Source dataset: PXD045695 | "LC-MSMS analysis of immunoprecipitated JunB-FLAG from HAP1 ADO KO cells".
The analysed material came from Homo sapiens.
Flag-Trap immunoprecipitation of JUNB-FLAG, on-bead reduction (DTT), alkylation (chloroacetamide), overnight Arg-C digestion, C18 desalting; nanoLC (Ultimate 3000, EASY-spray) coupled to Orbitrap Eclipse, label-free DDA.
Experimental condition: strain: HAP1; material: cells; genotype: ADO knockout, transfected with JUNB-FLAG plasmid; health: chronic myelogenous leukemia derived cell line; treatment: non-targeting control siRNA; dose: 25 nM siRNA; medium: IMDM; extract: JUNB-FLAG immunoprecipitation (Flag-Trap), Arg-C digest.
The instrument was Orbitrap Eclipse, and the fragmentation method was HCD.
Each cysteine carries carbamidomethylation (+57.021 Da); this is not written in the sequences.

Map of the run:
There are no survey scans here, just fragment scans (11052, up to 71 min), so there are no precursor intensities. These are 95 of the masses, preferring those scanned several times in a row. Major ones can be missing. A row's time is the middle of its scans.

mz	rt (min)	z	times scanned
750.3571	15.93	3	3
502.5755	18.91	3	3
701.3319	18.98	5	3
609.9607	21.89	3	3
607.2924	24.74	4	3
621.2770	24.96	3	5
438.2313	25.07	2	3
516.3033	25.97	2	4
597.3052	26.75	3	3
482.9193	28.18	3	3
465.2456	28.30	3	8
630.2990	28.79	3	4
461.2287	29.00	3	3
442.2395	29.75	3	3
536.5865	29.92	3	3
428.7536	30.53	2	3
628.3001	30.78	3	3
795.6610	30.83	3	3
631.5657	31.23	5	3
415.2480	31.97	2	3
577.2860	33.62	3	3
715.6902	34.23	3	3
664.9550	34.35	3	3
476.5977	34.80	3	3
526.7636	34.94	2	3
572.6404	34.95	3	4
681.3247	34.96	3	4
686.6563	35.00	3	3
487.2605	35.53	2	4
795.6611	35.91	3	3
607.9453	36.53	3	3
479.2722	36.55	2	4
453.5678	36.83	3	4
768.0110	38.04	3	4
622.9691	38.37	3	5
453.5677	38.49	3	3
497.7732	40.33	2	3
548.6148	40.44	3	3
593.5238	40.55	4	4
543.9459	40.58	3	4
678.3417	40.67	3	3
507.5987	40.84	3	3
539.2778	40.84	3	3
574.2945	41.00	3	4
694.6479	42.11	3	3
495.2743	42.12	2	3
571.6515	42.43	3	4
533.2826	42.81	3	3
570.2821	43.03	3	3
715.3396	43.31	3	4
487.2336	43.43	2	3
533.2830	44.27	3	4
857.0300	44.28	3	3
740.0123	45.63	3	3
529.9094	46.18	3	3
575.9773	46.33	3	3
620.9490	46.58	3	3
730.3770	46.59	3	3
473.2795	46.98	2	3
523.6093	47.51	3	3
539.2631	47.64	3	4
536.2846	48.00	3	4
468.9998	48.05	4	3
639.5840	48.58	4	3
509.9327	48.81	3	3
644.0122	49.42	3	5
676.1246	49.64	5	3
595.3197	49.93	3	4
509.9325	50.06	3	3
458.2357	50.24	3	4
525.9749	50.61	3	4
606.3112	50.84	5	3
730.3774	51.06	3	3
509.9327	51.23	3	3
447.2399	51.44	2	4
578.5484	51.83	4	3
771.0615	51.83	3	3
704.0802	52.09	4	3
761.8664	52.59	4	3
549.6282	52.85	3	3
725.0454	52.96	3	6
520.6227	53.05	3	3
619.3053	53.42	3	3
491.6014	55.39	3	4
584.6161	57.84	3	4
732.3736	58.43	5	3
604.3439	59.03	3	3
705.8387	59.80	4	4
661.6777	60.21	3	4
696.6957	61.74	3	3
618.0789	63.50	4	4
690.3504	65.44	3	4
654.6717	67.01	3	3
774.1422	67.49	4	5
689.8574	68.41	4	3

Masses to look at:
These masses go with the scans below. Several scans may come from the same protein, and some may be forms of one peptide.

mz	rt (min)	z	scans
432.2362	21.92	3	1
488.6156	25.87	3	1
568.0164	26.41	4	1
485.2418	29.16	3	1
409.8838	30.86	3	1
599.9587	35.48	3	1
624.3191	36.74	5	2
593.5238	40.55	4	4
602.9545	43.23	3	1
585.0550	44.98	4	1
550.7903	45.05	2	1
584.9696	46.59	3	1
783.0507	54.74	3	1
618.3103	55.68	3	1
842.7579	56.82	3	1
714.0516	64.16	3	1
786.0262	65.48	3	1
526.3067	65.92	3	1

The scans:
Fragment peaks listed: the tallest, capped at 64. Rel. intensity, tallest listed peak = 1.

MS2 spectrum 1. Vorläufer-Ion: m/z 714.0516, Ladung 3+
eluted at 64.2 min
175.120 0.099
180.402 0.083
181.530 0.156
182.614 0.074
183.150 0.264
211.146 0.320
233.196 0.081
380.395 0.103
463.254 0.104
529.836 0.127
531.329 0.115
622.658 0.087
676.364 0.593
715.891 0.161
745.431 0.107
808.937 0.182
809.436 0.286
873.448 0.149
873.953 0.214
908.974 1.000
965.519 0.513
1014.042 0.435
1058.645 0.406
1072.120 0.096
Peak annotations: 175.120 = y1 | 183.150 = a2 | 211.146 = b2 | 531.329 = y5 | 676.364 = y18+++ | 715.891 = y13++ | 745.431 = y7 | 808.937 = y14++ | 809.436 = y14++ isotope | 873.448 = y15++ | 873.953 = y15++ isotope | 908.974 = y16++ | 965.519 = y17++ | 1014.042 = y18++
Suggested sequence: IPLAEWESRIAEVDASVVR - 99%

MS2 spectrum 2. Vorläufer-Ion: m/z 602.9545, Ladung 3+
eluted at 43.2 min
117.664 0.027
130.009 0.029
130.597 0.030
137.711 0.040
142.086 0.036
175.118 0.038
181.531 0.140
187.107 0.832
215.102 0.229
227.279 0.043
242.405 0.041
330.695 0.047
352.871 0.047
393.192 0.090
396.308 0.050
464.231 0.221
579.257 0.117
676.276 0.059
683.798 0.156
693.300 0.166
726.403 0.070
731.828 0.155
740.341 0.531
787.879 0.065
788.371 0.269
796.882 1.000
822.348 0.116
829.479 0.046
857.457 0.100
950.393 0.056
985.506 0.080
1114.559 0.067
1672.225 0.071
Peak annotations: 175.118 = y1 | 187.107 = a2 | 215.102 = b2 | 393.192 = y3 | 464.231 = y4 | 579.257 = y5 | 676.276 = y6-NH3 | 683.798 = y11++ | 693.300 = y6 | 726.403 = b6 | 731.828 = y12-NH3++ | 740.341 = y12++ | 787.879 = y13-H2O++ | 788.371 = y13-NH3++ | 796.882 = y13++ | 822.348 = y7 | 857.457 = b7 | 950.393 = y8 | 985.506 = b8 | 1114.559 = b9
Suggested sequence: DVILREMQENDASMR - 99%

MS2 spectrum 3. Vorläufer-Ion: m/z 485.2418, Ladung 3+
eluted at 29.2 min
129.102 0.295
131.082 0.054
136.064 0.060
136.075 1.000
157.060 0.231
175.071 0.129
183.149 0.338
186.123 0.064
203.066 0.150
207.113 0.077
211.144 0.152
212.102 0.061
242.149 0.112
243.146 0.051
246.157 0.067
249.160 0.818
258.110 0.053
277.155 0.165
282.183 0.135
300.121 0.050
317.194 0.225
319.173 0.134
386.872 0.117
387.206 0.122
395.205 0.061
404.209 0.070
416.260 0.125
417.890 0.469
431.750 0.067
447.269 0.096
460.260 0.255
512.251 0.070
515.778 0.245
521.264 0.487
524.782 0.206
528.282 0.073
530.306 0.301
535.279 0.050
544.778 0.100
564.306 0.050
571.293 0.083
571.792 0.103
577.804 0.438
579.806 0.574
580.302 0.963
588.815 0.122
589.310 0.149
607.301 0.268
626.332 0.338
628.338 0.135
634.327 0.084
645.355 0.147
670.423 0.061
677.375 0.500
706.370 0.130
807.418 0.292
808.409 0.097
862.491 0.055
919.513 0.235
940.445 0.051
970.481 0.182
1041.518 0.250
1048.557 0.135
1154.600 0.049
Peak annotations: 136.075 = imm(Y) | 175.071 = a2 | 203.066 = b2 | 282.183 = PLA internal | 300.121 = b3 | 319.173 = y3 | 395.205 = y7-H2O++ | 404.209 = y7++ | 417.890 = y11+++ | 447.269 = y4 | 521.264 = y9++ | 577.804 = y10++ | 607.301 = y5 | 626.332 = y11++ | 706.370 = y6 | 807.418 = y7 | 970.481 = y8 | 1041.518 = y9 | 1154.600 = y10
Suggested sequence: SDPLAYTVCKGSR - 99%

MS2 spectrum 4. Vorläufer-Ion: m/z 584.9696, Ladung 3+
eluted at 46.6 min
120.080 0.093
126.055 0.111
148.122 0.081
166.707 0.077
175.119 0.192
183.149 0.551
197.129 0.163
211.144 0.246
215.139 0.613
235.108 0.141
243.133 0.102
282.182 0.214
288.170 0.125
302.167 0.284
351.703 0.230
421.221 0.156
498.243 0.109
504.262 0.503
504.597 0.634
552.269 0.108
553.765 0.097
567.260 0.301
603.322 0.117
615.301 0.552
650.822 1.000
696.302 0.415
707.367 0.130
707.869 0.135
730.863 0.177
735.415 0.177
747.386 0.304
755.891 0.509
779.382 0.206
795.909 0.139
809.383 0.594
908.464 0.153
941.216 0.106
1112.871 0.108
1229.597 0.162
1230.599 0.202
Peak annotations: 175.119 = y1 | 183.149 = LP-CO internal | 211.144 = LP internal | 215.139 = a2 | 243.133 = b2 | 282.182 = PIA internal | 421.221 = PSHV internal | 504.262 = y14+++ | 504.597 = y14+++ isotope | 567.260 = y5 | 615.301 = y11++ | 650.822 = y12++ | 696.302 = y6 | 707.367 = y13++ | 707.869 = y13++ isotope | 747.386 = y14-NH3++ | 755.891 = y14++ | 809.383 = y7 | 908.464 = y8 | 1229.597 = y11 | 1230.599 = y11 isotope
Suggested sequence: ELPIAPSHVIEMSSSR - 99%

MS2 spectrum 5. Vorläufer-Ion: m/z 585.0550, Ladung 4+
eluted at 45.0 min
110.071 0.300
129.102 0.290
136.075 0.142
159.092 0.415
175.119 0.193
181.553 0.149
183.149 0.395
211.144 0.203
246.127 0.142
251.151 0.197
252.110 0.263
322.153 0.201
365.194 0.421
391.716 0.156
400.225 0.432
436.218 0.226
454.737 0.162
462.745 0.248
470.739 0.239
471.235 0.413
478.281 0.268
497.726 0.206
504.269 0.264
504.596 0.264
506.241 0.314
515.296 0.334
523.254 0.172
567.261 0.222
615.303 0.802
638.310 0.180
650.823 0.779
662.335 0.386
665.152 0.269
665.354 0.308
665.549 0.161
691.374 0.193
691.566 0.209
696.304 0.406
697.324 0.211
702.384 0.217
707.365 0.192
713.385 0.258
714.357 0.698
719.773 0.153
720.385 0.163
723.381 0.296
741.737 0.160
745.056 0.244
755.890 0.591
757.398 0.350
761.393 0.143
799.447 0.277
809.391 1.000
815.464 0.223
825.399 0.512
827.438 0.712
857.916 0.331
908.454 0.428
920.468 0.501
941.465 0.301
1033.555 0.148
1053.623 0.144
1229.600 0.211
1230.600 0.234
Compared with scan 4, this peptide measures about 584.30 Da heavier. Recurring here: scan 4's y7, y8, y11, y11++, y12++, y13++, y14++ and y14+++. Shifted by that mass: scan 4's b2 to 827.438 (b7 here).
Peak annotations: 110.071 = imm(H) | 175.119 = y1 | 183.149 = LP-CO internal | 211.144 = LP internal | 322.153 = PSH internal | 436.218 = y4 | 454.737 = y8++ | 462.745 = b8++ | 504.269 = y14+++ | 523.254 = y9++ | 567.261 = y5 | 615.303 = y11++ | 650.823 = y12++ | 696.304 = y6 | 697.324 = b6-NH3 | 707.365 = y13++ | 714.357 = b6 | 741.737 = y20+++ | 755.890 = y14++ | 799.447 = a7 | 809.391 = y7 | 827.438 = b7 | 908.454 = y8 | 1229.600 = y11 | 1230.600 = y11 isotope
Suggested sequence: NSNLRELPIAPSHVIEMSSSR - 99%

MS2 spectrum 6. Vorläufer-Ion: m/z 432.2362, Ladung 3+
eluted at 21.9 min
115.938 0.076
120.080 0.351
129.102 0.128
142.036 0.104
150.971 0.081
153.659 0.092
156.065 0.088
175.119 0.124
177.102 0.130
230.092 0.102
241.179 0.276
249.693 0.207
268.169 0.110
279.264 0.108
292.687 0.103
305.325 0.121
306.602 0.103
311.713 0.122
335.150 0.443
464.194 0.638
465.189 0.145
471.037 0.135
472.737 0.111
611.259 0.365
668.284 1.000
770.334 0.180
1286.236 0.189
Peak annotations: 120.080 = imm(F) | 129.102 = b2++ | 175.119 = y1 | 335.150 = y2 | 464.194 = y3 | 611.259 = y4 | 668.284 = y5
Suggested sequence: KKVGLTGFECR - 99%

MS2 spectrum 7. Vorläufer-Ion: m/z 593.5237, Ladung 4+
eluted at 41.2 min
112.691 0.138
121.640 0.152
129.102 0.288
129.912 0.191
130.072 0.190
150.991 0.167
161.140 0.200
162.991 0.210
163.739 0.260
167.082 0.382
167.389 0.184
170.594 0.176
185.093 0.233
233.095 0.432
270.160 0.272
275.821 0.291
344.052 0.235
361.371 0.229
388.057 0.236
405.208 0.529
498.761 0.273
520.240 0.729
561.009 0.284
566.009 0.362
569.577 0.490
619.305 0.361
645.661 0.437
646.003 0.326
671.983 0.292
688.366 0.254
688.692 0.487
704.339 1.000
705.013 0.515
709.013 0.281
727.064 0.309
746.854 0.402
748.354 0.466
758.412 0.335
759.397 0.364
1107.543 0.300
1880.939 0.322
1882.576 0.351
Peak annotations: 233.095 = a2 | 405.208 = y3 | 520.240 = y4 | 619.305 = y5 | 671.983 = y17+++ | 704.339 = y18+++ | 746.854 = b13++ | 748.354 = y6
Suggested sequence: EMPPSDKTPLHCVMEVDTER - 90%

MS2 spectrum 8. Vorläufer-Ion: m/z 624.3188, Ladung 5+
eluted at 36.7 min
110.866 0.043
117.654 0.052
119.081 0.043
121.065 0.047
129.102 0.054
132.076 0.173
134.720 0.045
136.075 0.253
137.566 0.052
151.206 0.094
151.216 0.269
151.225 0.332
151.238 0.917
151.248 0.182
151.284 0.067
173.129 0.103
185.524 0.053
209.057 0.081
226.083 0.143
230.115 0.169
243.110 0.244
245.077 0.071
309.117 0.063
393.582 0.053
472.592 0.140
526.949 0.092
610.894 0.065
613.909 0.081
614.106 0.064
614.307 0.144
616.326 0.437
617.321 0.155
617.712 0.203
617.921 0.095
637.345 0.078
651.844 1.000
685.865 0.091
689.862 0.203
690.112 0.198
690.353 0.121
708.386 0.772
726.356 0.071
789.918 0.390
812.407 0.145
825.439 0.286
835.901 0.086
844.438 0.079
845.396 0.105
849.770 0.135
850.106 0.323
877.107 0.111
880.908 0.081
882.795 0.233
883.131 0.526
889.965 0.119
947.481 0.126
Peak annotations: 136.075 = imm(Y) | 226.083 = b2-NH3 | 230.115 = QT internal | 243.110 = b2 | 245.077 = DE internal | 472.592 = y12+++ | 526.949 = y13+++ | 616.326 = y10++ | 651.844 = y11++ | 708.386 = y12++ | 726.356 = b12-NH3++ | 789.918 = y13++ | 825.439 = y14++ | 849.770 = y21+++ | 850.106 = y21+++ isotope | 882.795 = y22+++ | 883.131 = y22+++ isotope | 889.965 = y15++ | 947.481 = y16++
Suggested sequence: NQTQVLRQQQDEAYLASLRADQEKER - 90%

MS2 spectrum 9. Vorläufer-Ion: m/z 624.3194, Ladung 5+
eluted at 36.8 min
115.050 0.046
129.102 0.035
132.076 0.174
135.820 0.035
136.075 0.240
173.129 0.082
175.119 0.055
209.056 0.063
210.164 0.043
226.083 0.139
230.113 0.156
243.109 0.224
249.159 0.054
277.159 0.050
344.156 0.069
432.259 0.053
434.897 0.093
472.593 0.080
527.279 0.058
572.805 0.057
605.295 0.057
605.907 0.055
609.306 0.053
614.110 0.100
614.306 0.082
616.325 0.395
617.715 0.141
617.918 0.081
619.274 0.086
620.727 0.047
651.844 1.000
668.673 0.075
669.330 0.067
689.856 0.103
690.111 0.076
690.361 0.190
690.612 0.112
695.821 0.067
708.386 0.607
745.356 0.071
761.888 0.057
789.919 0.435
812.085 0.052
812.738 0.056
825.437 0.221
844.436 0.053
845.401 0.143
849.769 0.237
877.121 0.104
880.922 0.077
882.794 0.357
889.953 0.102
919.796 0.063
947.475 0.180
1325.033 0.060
Same precursor as scan 8 and at about the same time. Shared peaks include scan 8's y12++, y12+++, y13++, y14++, y15++, y16++, y21+++ and y22+++.
Peak annotations: 136.075 = imm(Y) | 175.119 = y1 | 226.083 = b2-NH3 | 230.113 = QT internal | 243.109 = b2 | 344.156 = b3 | 432.259 = y3 | 434.897 = y11+++ | 472.593 = y12+++ | 572.805 = y9++ | 616.325 = y10++ | 620.727 = prec-H2O^5 | 651.844 = y11++ | 708.386 = y12++ | 789.919 = y13++ | 812.085 = y20+++ | 825.437 = y14++ | 849.769 = y21+++ | 882.794 = y22+++ | 889.953 = y15++ | 947.475 = y16++
Suggested sequence: NQTQVLRQQQDEAYLASLRADQEKER - 99%

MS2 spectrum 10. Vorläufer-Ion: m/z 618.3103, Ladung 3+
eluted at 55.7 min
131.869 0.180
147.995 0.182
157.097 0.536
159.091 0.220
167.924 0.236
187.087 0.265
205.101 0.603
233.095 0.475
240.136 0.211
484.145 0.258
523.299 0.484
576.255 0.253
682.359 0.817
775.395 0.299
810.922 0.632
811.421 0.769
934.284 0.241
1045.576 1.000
Peak annotations: 159.091 = imm(W) | 205.101 = a2 | 233.095 = b2 | 523.299 = y9++ | 682.359 = y12++ | 775.395 = y13++ | 810.922 = y14++ | 811.421 = y14++ isotope | 1045.576 = y9
Suggested sequence: TMAWGNFPAEKGQLFR - 90%

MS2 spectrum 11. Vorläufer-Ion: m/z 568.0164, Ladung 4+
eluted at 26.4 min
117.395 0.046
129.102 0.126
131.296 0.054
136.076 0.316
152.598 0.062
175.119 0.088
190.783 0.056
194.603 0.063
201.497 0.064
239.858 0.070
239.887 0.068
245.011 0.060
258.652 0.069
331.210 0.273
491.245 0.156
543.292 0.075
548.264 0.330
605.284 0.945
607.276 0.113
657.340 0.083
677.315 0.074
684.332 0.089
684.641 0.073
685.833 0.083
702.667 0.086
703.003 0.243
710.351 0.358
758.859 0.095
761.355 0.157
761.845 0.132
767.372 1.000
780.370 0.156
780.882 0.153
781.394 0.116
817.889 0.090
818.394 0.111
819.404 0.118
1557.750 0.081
Peak annotations: 136.076 = imm(Y) | 175.119 = y1 | 331.210 = y3 | 491.245 = y4 | 548.264 = y5 | 605.284 = y6 | 702.667 = y20+++ | 710.351 = b13++ | 758.859 = b14-NH3++ | 761.355 = y14++ | 767.372 = b14++ | 817.889 = y15++ | 818.394 = y15++ isotope | 819.404 = b8
Suggested sequence: YGGNDKIAVRTEDNMGGCGVR - 99%

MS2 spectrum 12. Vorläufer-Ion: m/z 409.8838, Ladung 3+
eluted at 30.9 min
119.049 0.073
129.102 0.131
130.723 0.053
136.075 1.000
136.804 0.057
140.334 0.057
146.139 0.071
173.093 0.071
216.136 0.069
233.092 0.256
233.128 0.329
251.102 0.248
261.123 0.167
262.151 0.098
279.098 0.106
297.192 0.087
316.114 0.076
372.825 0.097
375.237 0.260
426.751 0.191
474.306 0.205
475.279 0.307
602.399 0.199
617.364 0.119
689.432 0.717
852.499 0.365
Peak annotations: 136.075 = imm(Y) | 216.136 = SK internal | 233.128 = PY-CO internal | 251.102 = a2 | 261.123 = PY internal | 262.151 = y2 | 279.098 = b2 | 375.237 = y3 | 426.751 = y7++ | 474.306 = y4 | 475.279 = y8++ | 602.399 = y5 | 689.432 = y6 | 852.499 = y7
Suggested sequence: YDPYSKVLSR - 99%

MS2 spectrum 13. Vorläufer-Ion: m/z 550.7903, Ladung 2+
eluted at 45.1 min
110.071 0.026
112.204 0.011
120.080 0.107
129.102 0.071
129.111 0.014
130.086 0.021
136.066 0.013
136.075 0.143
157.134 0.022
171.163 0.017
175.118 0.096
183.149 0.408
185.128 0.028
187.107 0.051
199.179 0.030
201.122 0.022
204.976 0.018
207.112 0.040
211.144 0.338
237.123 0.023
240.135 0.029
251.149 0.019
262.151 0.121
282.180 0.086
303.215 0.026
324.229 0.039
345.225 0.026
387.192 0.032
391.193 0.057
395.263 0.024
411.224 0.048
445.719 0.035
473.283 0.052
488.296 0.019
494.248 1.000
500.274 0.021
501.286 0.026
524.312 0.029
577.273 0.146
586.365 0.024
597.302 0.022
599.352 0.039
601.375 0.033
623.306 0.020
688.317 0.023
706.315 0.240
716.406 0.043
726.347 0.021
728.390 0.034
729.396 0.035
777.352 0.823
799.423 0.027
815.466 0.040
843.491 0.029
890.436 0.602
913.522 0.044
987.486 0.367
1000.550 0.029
Relative to scan 1, this peptide measures about 1039.57 Da lighter. The peaks in common include scan 1's b2 and y1. Shifted by that mass, divided by the ion's charge: that scan's y18++ to 494.248 (y8++ here).
Peak annotations: 157.134 = LA-CO internal | 175.118 = y1 | 183.149 = a2 | 185.128 = LA internal | 211.144 = b2 | 262.151 = y2 | 282.180 = PLA internal | 324.229 = b3 | 391.193 = y3 | 395.263 = b4 | 411.224 = PLAE internal | 445.719 = y7++ | 494.248 = y8++ | 524.312 = b5 | 577.273 = y4 | 597.302 = PLAEW internal | 706.315 = y5 | 726.347 = PLAEWE internal | 777.352 = y6 | 890.436 = y7 | 987.486 = y8
Suggested sequence: IPLAEWESR - 99%

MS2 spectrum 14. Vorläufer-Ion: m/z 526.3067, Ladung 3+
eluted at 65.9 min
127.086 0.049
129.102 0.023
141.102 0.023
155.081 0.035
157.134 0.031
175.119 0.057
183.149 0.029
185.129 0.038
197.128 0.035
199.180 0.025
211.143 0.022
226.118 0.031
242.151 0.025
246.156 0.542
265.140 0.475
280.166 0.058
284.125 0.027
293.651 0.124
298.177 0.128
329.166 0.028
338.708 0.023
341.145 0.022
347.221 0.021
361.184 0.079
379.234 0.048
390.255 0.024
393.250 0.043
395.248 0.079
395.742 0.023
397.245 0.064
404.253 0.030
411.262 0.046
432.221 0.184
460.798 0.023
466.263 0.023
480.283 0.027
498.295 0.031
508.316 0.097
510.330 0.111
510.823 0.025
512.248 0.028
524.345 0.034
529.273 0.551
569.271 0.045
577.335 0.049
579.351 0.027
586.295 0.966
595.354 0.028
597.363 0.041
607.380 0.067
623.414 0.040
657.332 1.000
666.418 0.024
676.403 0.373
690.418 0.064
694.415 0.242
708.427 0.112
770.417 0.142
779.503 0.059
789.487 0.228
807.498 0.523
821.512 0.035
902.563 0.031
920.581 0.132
Peak annotations: 127.086 = GP-CO internal | 155.081 = GP internal | 157.134 = LA-CO internal | 175.119 = y1 | 183.149 = PL-CO internal | 185.129 = LA internal | 197.128 = b2 | 211.143 = PL internal | 226.118 = AGP internal | 242.151 = LAG internal | 246.156 = y2 | 265.140 = y5++ | 280.166 = PLS-H2O internal | 284.125 = PAD internal | 293.651 = y6++ | 298.177 = PLS internal | 329.166 = y7++ | 341.145 = GPAD internal | 361.184 = y3 | 379.234 = b4-H2O | 397.245 = b4 | 411.262 = LSPL internal | 432.221 = y4 | 508.316 = PLSPL internal | 512.248 = y5-NH3 | 524.345 = PLSLL internal | 529.273 = y5 | 569.271 = y6-NH3 | 586.295 = y6 | 607.380 = b6 | 657.332 = y7 | 666.418 = a7 | 676.403 = b7-H2O | 694.415 = b7 | 770.417 = y8 | 779.503 = a8 | 789.487 = b8-H2O | 807.498 = b8 | 902.563 = b9-H2O | 920.581 = b9
Suggested sequence: VPLSPLSLLAGPADAR - 99%

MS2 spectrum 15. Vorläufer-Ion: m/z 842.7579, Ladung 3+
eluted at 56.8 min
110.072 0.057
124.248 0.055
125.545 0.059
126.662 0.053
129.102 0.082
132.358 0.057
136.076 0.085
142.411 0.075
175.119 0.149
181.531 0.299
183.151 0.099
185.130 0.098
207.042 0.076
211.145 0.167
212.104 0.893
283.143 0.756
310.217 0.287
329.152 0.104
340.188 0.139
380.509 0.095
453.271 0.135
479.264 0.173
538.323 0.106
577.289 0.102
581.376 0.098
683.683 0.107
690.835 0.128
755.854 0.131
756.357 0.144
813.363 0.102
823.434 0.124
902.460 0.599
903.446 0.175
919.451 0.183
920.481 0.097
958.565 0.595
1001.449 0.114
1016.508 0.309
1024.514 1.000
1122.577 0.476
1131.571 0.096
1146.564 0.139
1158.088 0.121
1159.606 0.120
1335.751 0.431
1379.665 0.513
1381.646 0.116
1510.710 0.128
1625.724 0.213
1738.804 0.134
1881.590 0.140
Peak annotations: 110.072 = imm(H) | 175.119 = y1 | 183.151 = PL-CO internal | 211.145 = PL internal | 212.104 = b2 | 283.143 = b3 | 310.217 = VPL internal | 479.264 = b5 | 577.289 = y11++ | 755.854 = y14++ | 756.357 = y14++ isotope | 813.363 = y15++ | 902.460 = y9 | 919.451 = y17++ | 1016.508 = y10 | 1024.514 = y19++ | 1122.577 = y21++ | 1158.088 = y22++ | 1379.665 = y13 | 1510.710 = y14 | 1625.724 = y15 | 1738.804 = y16
Suggested sequence: PNAPVPLVIDMPEHNPGNLGGTMR - 99%

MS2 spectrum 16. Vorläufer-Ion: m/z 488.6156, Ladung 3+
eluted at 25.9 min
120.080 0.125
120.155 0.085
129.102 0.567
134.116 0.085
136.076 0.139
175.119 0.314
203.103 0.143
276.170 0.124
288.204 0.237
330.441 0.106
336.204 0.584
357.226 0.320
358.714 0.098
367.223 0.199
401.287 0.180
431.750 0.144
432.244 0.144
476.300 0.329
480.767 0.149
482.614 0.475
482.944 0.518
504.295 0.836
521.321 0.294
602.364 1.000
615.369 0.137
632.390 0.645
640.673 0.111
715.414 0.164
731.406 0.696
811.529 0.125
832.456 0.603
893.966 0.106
Peak annotations: 120.080 = imm(F) | 175.119 = y1 | 276.170 = FK internal | 288.204 = y2 | 357.226 = b3 | 367.223 = b6++ | 401.287 = y3 | 476.300 = a4 | 482.614 = prec-H2O+++ | 482.944 = prec-NH3+++ | 504.295 = b4 | 602.364 = y5 | 615.369 = b5-NH3 | 632.390 = b5 | 731.406 = y6 | 832.456 = y7
Suggested sequence: RTVFKTENSILR - 99%

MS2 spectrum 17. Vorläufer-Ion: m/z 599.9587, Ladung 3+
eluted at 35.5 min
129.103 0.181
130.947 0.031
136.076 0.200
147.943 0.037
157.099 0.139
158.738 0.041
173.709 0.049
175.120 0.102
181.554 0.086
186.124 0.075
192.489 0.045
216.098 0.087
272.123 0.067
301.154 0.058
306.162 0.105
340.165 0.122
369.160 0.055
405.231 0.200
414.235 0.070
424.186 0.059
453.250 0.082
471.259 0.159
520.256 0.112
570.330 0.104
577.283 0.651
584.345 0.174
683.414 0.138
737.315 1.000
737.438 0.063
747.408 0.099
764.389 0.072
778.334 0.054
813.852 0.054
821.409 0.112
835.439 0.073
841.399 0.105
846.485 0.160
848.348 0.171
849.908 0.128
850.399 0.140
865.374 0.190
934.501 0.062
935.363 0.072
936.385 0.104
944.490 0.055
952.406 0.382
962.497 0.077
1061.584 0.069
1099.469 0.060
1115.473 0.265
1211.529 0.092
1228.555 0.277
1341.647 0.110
Peak annotations: 129.103 = a2 | 136.076 = imm(Y) | 157.099 = b2 | 175.120 = y1 | 186.124 = GK internal | 216.098 = SQ internal | 272.123 = b3 | 301.154 = DGK internal | 306.162 = y2 | 369.160 = y6++ | 405.231 = y3 | 424.186 = y7-H2O++ | 520.256 = y4 | 570.330 = b6 | 577.283 = y5 | 683.414 = b7 | 737.315 = y6 | 841.399 = y15-NH3++ | 846.485 = b8 | 848.348 = y7-NH3 | 849.908 = y15++ | 865.374 = y7 | 952.406 = y8 | 1115.473 = y9 | 1211.529 = y10-NH3 | 1228.555 = y10 | 1341.647 = y11
Suggested sequence: VGDGKILYSQCGDVMR - 99%

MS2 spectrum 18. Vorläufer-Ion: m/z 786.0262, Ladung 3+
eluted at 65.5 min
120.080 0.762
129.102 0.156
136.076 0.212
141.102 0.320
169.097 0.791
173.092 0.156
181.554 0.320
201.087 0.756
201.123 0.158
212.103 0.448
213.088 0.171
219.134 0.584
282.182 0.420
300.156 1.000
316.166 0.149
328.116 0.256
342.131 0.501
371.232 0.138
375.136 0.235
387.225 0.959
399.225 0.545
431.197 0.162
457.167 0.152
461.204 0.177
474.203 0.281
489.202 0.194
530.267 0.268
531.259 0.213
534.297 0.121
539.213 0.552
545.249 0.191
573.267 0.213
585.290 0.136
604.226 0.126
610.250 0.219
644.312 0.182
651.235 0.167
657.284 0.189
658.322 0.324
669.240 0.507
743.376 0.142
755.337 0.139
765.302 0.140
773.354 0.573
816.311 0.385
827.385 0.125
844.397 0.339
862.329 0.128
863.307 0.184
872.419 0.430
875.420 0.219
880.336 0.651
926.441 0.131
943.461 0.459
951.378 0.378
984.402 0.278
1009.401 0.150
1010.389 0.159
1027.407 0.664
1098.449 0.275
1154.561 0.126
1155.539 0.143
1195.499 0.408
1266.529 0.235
Peak annotations: 120.080 = imm(F) | 173.092 = a2 | 201.087 = b2 | 201.123 = y2-H2O | 219.134 = y2 | 282.182 = PAL internal | 300.156 = b3 | 316.166 = FPA internal | 328.116 = PDD internal | 342.131 = DPE internal | 371.232 = a4 | 375.136 = MQD internal | 387.225 = y4 | 399.225 = b4 | 431.197 = DFPA internal | 474.203 = VMQD internal | 489.202 = PEDF internal | 530.267 = b5 | 534.297 = y5 | 539.213 = PNPDD internal | 658.322 = b6 | 669.240 = PDDPED internal | 755.337 = b7-H2O | 773.354 = b7 | 872.419 = b8 | 875.420 = y8 | 926.441 = b9-NH3 | 943.461 = b9 | 1154.561 = b11
Suggested sequence: AEVVMQDVAPNPDDPEDFPALS - 99%

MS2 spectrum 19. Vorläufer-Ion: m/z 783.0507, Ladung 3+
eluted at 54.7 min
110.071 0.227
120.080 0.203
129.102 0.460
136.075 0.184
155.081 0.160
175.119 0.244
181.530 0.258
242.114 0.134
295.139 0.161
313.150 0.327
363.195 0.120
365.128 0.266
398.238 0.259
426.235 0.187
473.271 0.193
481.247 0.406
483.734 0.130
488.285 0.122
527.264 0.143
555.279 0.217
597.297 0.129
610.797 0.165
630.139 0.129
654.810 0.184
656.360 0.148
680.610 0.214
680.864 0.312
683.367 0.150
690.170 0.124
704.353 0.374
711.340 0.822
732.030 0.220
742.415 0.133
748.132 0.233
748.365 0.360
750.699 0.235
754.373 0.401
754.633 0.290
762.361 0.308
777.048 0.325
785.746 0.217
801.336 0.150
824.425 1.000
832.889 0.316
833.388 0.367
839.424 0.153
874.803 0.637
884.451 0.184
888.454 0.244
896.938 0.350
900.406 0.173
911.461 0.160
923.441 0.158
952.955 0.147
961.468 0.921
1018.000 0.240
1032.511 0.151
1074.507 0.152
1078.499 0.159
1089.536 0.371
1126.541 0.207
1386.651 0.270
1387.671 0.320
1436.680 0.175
Peak annotations: 110.071 = imm(H) | 136.075 = imm(Y) | 155.081 = b2 | 175.119 = y1 | 242.114 = b3 | 295.139 = b4-H2O | 313.150 = b4 | 363.195 = y3 | 398.238 = a5 | 426.235 = b5 | 481.247 = y8++ | 555.279 = b6 | 597.297 = y5 | 610.797 = y11++ | 683.367 = b7 | 711.340 = y6 | 750.699 = y21+++ | 762.361 = b15++ | 777.048 = prec-H2O+++ | 824.425 = y7 | 832.889 = y15++ | 833.388 = y15++ isotope | 896.938 = y16++ | 952.955 = y17-NH3++ | 961.468 = y8 | 1018.000 = y18++ | 1032.511 = y9 | 1078.499 = b21-NH3++ | 1089.536 = y10 | 1386.651 = b14 | 1436.680 = y13
Suggested sequence: PGSALEKEVESMGAHLNAYSTR - 99%

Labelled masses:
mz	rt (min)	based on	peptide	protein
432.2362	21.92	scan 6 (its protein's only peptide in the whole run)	KKVGLTGFECR	ZFAND6 (rests on one peptide)
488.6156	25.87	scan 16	RTVFKTENSILR	CTPS2
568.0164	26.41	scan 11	YGGNDKIAVRTEDNMGGCGVR	HABP4
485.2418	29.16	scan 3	SDPLAYTVCKGSR	SMYD3
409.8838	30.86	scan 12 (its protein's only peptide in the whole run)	YDPYSKVLSR	DPH1 (rests on one peptide)
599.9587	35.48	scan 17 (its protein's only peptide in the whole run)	VGDGKILYSQCGDVMR	MYL6B (rests on one peptide)
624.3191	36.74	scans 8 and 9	NQTQVLRQQQDEAYLASLRADQEKER	FAF2
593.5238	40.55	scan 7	EMPPSDKTPLHCVMEVDTER	ABCF2
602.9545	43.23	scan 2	DVILREMQENDASMR	UQCRC1
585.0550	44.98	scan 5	NSNLRELPIAPSHVIEMSSSR	RBM33
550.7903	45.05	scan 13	IPLAEWESR	UQCRC1
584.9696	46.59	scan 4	ELPIAPSHVIEMSSSR	RBM33
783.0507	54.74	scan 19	PGSALEKEVESMGAHLNAYSTR	UQCRC1
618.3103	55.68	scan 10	TMAWGNFPAEKGQLFR	CRTC2
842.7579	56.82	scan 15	PNAPVPLVIDMPEHNPGNLGGTMR	CTPS2
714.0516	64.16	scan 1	IPLAEWESRIAEVDASVVR	UQCRC1
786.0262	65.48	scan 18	AEVVMQDVAPNPDDPEDFPALS	HABP4
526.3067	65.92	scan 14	VPLSPLSLLAGPADAR	CRTC2

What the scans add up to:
- Scans 1, 2, 13 and 19: 4 peptides of Cytochrome b-c1 complex subunit 1, mitochondrial (UQCRC1, P31930). These scans cover residues 105-126, 166-180 and 424-442 of its 480 residues.
- Scans 4 and 5: 2 peptides of RNA-binding protein 33 (RBM33, Q96EV2). These scans cover residues 705-725 of its 1170 residues.
- Scans 10 and 14: 2 peptides of CREB-regulated transcription coactivator 2 (CRTC2, Q53ET0). These scans cover residues 146-161 and 430-445 of its 693 residues.
- Scans 11 and 18: 2 peptides of Intracellular hyaluronan-binding protein 4 (HABP4, Q5JVS0). These scans cover residues 219-239 and 392-413 of its 413 residues.
- Scans 15 and 16: 2 peptides of CTP synthase 2 (CTPS2, Q9NRF8). These scans cover residues 426-449 and 454-465 of its 586 residues.